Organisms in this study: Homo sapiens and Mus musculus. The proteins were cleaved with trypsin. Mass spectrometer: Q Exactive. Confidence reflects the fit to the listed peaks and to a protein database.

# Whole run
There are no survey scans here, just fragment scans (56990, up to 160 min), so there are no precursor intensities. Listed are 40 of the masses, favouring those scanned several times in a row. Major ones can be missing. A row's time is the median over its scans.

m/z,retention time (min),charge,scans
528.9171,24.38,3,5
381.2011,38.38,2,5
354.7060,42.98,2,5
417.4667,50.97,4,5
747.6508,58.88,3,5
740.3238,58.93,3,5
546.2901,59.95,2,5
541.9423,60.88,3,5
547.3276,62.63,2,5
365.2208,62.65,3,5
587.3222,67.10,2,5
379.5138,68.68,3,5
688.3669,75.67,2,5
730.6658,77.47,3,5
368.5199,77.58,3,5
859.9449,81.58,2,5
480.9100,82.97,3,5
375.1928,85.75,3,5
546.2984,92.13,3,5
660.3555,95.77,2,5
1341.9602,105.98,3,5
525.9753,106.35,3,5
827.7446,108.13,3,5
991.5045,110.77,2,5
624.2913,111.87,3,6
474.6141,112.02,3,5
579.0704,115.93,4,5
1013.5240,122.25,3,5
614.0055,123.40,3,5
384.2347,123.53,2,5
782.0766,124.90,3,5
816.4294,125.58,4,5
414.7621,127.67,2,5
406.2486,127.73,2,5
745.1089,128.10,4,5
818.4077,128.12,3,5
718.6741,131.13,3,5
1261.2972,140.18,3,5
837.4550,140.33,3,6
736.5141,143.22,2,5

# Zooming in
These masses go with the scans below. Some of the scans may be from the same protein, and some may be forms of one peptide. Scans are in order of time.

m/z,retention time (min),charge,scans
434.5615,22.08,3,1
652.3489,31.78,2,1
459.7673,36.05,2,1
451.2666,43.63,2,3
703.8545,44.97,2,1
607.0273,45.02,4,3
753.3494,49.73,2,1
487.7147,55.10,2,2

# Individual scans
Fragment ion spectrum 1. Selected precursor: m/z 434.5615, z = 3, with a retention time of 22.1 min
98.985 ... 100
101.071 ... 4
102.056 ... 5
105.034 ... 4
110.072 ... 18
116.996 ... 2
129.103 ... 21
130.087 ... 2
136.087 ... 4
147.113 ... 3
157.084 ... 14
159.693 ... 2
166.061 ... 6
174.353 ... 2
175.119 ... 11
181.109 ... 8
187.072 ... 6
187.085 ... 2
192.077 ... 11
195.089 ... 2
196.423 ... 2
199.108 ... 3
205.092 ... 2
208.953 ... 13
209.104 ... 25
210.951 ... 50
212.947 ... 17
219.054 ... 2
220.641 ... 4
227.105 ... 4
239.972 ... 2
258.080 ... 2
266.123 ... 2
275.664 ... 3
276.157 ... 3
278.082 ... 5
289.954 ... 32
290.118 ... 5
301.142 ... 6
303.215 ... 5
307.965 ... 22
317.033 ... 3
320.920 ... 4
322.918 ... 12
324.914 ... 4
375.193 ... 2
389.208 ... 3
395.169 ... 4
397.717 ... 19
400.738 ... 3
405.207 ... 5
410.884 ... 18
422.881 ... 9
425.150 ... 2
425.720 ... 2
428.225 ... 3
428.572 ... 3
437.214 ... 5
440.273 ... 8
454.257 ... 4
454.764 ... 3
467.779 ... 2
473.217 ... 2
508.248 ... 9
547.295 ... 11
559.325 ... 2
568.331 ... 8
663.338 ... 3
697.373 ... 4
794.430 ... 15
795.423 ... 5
Labelled peaks: 175.119 y1 | 303.215 y2 | 440.273 y3 | 220.641 y3^2 | 568.331 y4 | 697.373 y5 | 794.430 y6 | 397.717 y6^2 | 454.257 y7^2 | 547.295 y9^2 | 410.884 y10^3 | 209.104 b2 | 266.123 b3 | 395.169 b4 | 508.248 b5 | 276.157 y4-NH3^2 | 389.208 y6-NH3^2 | 181.109 a2 | 437.214 int HGEL | 101.071 Q immonium | 102.056 E immonium | 110.072 H immonium
Ranking:
1) AHGELPEQHKR (prob. 0.99)
Protein: Dedicator of cytokinesis protein 6 (DOCK6, Q96HP0)

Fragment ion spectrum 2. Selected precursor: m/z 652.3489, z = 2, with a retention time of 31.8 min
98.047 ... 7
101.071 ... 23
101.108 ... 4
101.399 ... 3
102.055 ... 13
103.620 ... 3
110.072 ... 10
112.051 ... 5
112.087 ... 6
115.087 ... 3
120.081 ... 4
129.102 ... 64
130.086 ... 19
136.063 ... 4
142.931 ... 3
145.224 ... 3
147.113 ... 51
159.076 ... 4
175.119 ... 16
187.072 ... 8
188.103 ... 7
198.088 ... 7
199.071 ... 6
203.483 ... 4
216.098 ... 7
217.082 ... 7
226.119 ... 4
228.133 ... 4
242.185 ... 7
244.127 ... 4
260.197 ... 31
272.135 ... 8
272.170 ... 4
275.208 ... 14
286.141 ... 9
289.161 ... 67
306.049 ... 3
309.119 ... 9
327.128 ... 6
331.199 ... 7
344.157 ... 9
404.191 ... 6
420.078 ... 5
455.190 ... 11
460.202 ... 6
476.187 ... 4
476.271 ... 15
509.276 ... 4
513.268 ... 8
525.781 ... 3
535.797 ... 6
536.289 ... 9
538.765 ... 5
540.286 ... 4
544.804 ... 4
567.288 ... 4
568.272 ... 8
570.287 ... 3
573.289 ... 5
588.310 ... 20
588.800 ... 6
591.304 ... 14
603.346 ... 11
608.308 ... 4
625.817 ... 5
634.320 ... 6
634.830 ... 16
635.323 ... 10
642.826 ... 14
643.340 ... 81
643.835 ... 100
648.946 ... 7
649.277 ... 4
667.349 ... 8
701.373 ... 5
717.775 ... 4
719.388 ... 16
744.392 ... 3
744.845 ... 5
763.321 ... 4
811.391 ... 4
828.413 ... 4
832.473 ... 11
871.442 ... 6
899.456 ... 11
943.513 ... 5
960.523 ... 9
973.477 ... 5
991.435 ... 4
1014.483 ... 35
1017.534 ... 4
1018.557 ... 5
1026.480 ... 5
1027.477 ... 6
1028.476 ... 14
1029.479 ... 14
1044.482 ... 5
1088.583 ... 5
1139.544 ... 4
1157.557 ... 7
Labelled peaks: 147.113 y1 | 260.197 y2 | 476.271 y4 | 591.304 y5 | 719.388 y6 | 832.473 y7 | 960.523 y8 | 1088.583 y9 | 544.804 y9^2 | 588.310 y10^2 | 216.098 b2 | 344.157 b3 | 828.413 b7 | 1044.482 b9 | 1157.557 b10 | 129.102 y1-H2O | 130.086 y1-NH3 | 242.185 y2-H2O | 573.289 y5-H2O | 701.373 y6-H2O | 943.513 y8-NH3 | 535.797 y9-H2O^2 | 536.289 y9-NH3^2 | 198.088 b2-H2O | 199.071 b2-NH3 | 327.128 b3-NH3 | 455.190 b4-NH3 | 567.288 b5-H2O | 568.272 b5-NH3 | 811.391 b7-NH3 | 1026.480 b9-H2O | 1027.477 b9-NH3 | 1139.544 b10-H2O | 570.287 b10-H2O^2 | 101.071 a1 | 188.103 a2 | 643.340 prec-H2O^2 | 643.835 prec-NH3^2 | 217.082 int SE | 244.127 int KD | 460.202 int KDSE | 101.108 K immonium | 102.055 E immonium
Ranking:
1) QSQQLKDSELK (prob. 0.99)
Protein: Centrosomal protein of 85 kDa (CEP85, Q6P2H3)

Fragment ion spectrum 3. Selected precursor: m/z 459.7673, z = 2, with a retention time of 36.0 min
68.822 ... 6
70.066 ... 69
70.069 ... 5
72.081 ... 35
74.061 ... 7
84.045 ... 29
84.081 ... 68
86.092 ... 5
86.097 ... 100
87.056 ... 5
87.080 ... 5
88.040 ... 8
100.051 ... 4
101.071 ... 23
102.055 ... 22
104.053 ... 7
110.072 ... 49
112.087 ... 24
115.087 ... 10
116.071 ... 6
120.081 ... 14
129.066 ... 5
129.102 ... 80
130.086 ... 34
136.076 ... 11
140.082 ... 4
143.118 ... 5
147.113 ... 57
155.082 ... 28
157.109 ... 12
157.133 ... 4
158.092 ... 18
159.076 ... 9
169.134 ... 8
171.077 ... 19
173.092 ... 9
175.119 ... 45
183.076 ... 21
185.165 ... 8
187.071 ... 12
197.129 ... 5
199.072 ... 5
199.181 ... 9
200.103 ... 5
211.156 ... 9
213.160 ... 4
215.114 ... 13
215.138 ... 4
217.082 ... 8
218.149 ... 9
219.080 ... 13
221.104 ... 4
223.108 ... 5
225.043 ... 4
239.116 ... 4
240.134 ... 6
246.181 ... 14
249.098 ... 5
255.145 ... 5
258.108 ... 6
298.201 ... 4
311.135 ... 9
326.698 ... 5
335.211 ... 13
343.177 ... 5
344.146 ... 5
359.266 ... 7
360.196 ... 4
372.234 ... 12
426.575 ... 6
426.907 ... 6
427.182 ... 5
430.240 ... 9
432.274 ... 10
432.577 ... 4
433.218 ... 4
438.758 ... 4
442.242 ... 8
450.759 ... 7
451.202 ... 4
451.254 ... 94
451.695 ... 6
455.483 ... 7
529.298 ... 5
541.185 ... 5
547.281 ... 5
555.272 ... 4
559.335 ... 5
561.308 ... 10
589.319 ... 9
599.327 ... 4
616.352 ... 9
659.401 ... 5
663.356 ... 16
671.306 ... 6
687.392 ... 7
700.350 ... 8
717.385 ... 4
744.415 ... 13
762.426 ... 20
Labelled peaks: 175.119 y1 | 360.196 y4 | 663.356 y7 | 762.426 y8 | 559.335 b5 | 616.352 b6 | 687.392 b7 | 744.415 b8 | 157.109 y1-H2O | 158.092 y1-NH3 | 215.114 y2-NH3 | 442.242 y5-NH3 | 599.327 b6-NH3 | 659.401 a7 | 450.759 prec-H2O^2 | 451.254 prec-NH3^2 | 72.081 V immonium | 112.087 R-NH3 immonium | 120.081 F immonium
Ranking:
1) RVGFVGAGR (prob. 0.99)
Protein: Pyrroline-5-carboxylate reductase 3 (PYCR3, Q53H96)

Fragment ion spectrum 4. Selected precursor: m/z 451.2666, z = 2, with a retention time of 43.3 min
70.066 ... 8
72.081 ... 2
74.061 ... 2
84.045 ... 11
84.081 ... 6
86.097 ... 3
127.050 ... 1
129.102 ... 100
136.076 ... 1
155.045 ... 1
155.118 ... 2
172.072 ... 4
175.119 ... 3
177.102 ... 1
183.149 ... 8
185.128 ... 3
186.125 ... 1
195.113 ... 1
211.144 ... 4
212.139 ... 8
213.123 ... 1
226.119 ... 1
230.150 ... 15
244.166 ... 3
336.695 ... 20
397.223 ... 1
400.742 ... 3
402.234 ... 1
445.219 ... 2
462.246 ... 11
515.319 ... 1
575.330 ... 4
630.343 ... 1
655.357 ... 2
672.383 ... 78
Labelled peaks: no assignments
Ranking: unassigned

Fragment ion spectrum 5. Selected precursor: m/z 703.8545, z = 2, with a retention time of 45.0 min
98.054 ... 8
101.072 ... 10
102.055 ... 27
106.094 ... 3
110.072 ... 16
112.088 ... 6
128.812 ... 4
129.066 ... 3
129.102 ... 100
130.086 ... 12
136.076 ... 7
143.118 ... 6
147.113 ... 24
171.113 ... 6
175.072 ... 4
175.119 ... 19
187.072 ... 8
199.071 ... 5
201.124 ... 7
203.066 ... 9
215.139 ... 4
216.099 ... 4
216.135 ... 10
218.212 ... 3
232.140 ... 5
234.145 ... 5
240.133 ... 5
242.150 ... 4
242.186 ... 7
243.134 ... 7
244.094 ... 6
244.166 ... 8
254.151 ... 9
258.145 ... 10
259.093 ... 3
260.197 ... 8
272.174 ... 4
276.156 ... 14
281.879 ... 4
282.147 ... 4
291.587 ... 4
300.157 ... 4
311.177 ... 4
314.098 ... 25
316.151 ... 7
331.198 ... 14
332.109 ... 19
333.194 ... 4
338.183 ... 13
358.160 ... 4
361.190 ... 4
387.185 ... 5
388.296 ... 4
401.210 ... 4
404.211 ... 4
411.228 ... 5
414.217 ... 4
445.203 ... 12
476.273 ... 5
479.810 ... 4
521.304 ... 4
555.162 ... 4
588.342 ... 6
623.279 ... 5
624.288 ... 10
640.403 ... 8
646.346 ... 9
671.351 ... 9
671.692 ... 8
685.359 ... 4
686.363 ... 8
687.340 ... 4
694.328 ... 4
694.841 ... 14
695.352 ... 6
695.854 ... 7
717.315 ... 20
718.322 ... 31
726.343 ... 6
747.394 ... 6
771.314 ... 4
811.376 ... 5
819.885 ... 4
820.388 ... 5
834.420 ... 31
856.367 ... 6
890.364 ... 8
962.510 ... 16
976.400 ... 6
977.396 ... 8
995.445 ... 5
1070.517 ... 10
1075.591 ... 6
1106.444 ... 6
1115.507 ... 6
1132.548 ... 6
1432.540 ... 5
Labelled peaks: 147.113 y1 | 276.156 y2 | 404.211 y3 | 646.346 y5 | 747.394 y6 | 834.420 y7 | 962.510 y8 | 1075.591 y9 | 203.066 b2 | 332.109 b3 | 129.102 y1-H2O | 130.086 y1-NH3 | 258.145 y2-H2O | 387.185 y3-NH3 | 314.098 b3-H2O | 175.072 a2 | 694.841 prec-H2O^2 | 695.352 prec-NH3^2 | 101.072 Q immonium | 102.055 E immonium | 695.854 prec-NH3^2 13C
Ranking:
1) DSELKSTELQEK (prob. 0.99)
Protein: Centrosomal protein of 85 kDa (CEP85, Q6P2H3)

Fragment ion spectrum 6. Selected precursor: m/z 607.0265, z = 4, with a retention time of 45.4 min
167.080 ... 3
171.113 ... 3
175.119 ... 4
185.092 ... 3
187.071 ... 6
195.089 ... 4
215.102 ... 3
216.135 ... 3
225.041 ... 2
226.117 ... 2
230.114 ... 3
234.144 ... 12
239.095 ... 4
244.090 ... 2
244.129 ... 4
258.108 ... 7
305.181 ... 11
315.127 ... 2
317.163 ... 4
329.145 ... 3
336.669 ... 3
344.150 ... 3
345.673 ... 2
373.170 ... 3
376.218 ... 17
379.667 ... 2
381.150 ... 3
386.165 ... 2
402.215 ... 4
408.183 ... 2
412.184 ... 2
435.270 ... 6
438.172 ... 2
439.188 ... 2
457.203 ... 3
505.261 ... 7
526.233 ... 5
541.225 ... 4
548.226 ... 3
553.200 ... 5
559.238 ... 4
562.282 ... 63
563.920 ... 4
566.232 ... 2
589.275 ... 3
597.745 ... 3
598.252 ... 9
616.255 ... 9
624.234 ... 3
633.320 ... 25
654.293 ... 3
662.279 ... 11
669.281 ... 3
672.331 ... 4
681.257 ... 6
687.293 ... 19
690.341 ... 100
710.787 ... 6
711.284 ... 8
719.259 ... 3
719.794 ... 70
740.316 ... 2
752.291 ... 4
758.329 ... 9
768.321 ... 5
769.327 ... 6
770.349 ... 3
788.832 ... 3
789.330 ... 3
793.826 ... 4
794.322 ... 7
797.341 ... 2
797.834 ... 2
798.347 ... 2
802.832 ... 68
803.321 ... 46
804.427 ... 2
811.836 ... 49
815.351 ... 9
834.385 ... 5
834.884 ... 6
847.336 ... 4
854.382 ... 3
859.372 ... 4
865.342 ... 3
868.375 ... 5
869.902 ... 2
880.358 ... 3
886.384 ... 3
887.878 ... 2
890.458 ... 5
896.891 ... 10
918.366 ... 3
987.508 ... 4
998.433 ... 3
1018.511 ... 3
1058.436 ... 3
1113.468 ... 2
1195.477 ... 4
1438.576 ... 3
Labelled peaks: no assignments
Ranking: unassigned

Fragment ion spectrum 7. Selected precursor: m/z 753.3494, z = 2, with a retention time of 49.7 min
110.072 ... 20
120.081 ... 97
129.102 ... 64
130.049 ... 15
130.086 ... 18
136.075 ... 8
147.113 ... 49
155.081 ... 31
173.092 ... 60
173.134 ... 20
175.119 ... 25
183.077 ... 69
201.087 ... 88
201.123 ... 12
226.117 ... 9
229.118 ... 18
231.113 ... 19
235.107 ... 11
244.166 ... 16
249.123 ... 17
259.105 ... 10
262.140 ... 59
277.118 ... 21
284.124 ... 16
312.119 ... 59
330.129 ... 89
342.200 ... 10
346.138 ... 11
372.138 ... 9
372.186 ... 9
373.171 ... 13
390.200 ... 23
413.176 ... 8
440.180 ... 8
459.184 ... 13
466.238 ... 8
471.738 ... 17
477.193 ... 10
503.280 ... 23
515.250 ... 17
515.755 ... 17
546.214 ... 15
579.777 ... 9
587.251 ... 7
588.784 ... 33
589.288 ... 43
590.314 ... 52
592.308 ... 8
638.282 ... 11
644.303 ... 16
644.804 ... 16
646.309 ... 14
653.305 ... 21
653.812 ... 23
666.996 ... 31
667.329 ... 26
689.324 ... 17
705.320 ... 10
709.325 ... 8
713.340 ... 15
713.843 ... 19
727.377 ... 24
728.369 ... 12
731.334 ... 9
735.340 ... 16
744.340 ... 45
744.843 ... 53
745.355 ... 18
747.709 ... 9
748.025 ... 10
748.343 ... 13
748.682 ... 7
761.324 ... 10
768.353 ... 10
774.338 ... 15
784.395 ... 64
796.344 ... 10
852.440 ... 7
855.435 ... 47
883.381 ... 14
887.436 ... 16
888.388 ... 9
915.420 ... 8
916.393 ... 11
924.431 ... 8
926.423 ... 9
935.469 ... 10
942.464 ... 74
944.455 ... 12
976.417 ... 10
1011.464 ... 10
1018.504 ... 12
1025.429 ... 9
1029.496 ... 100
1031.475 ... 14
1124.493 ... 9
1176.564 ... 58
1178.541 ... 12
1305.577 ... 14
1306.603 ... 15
Labelled peaks: 147.113 y1 | 262.140 y2 | 390.200 y3 | 503.280 y4 | 590.314 y5 | 727.377 y6 | 784.395 y7 | 855.435 y8 | 942.464 y9 | 471.738 y9^2 | 1029.496 y10 | 515.250 y10^2 | 1176.564 y11 | 588.784 y11^2 | 653.305 y12^2 | 201.087 b2 | 330.129 b3 | 477.193 b4 | 129.102 y1-H2O | 130.086 y1-NH3 | 372.186 y3-H2O | 373.171 y3-NH3 | 579.777 y11-H2O^2 | 644.303 y12-H2O^2 | 183.077 b2-H2O | 312.119 b3-H2O | 459.184 b4-H2O | 546.214 b5-H2O | 173.092 a2 | 744.340 prec-H2O^2 | 744.843 prec-NH3^2 | 201.123 int SL | 235.107 int FS | 249.123 int EF-CO | 259.105 int EF-H2O | 277.118 int EF | 466.238 int HSLQ | 110.072 H immonium | 120.081 F immonium | 515.755 y10^2 13C | 589.288 y11^2 13C | 644.804 y12-H2O^2 13C | 653.812 y12^2 13C
Ranking:
1) EAEFSSAGHSLQDK (prob. 0.99)
Protein: Centrosomal protein of 85 kDa (CEP85, Q6P2H3)

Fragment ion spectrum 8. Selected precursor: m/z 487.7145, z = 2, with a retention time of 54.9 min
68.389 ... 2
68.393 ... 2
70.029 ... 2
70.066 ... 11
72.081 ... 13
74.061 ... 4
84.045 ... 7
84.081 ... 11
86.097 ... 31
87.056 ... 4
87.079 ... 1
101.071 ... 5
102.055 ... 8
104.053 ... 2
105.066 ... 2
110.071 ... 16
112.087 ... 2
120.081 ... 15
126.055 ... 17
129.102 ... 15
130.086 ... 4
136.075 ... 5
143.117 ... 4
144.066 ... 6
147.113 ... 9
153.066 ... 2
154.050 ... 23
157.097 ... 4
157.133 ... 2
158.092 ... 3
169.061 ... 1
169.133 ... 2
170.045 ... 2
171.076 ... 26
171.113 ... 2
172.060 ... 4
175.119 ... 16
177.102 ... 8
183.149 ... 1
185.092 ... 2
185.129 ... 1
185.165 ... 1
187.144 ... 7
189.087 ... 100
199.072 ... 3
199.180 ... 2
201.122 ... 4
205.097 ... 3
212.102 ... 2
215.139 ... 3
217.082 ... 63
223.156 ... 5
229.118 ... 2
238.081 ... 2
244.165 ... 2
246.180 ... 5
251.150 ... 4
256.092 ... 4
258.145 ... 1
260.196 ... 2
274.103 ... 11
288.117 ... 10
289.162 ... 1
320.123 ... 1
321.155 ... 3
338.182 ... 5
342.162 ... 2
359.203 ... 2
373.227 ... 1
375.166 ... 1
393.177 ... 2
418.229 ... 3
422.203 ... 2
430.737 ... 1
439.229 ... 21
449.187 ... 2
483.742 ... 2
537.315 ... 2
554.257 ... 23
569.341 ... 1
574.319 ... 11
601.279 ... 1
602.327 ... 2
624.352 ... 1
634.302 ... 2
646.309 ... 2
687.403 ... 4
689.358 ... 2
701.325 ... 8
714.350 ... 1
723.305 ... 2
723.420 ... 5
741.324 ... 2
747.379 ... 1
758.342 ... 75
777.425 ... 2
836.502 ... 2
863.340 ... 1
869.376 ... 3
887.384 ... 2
Labelled peaks: 175.119 y1 | 338.182 y2 | 439.229 y3 | 554.257 y4 | 701.325 y5 | 758.342 y6 | 887.384 y7 | 217.082 b2 | 274.103 b3 | 158.092 y1-NH3 | 321.155 y2-NH3 | 422.203 y3-NH3 | 342.162 y5-H2O^2 | 741.324 y6-NH3 | 869.376 y7-H2O | 199.072 b2-H2O | 256.092 b3-H2O | 189.087 a2 | 177.102 int GF-CO | 205.097 int GF | 320.123 int GFD | 74.061 T immonium | 84.045 E-H2O immonium | 102.055 E immonium | 112.087 R-NH3 immonium | 120.081 F immonium | 136.075 Y immonium
Ranking:
1) SEGFDTYR (prob. 0.99)
Protein: Proliferating cell nuclear antigen (PCNA, P12004)

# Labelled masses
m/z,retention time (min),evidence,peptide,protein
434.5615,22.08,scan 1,AHGELPEQHKR,DOCK6
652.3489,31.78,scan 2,QSQQLKDSELK,CEP85
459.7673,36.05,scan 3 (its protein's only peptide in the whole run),RVGFVGAGR,PYCR3 (rests on one peptide)
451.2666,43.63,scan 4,unlabelled,-
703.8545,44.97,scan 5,DSELKSTELQEK,CEP85
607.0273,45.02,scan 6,unlabelled,-
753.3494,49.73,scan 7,EAEFSSAGHSLQDK,CEP85
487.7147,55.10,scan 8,SEGFDTYR,PCNA

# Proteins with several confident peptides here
- Scans 2, 5 and 7: 3 peptides of Centrosomal protein of 85 kDa (CEP85, Q6P2H3). These scans cover residues 495-512 and 541-554 of its 762 residues.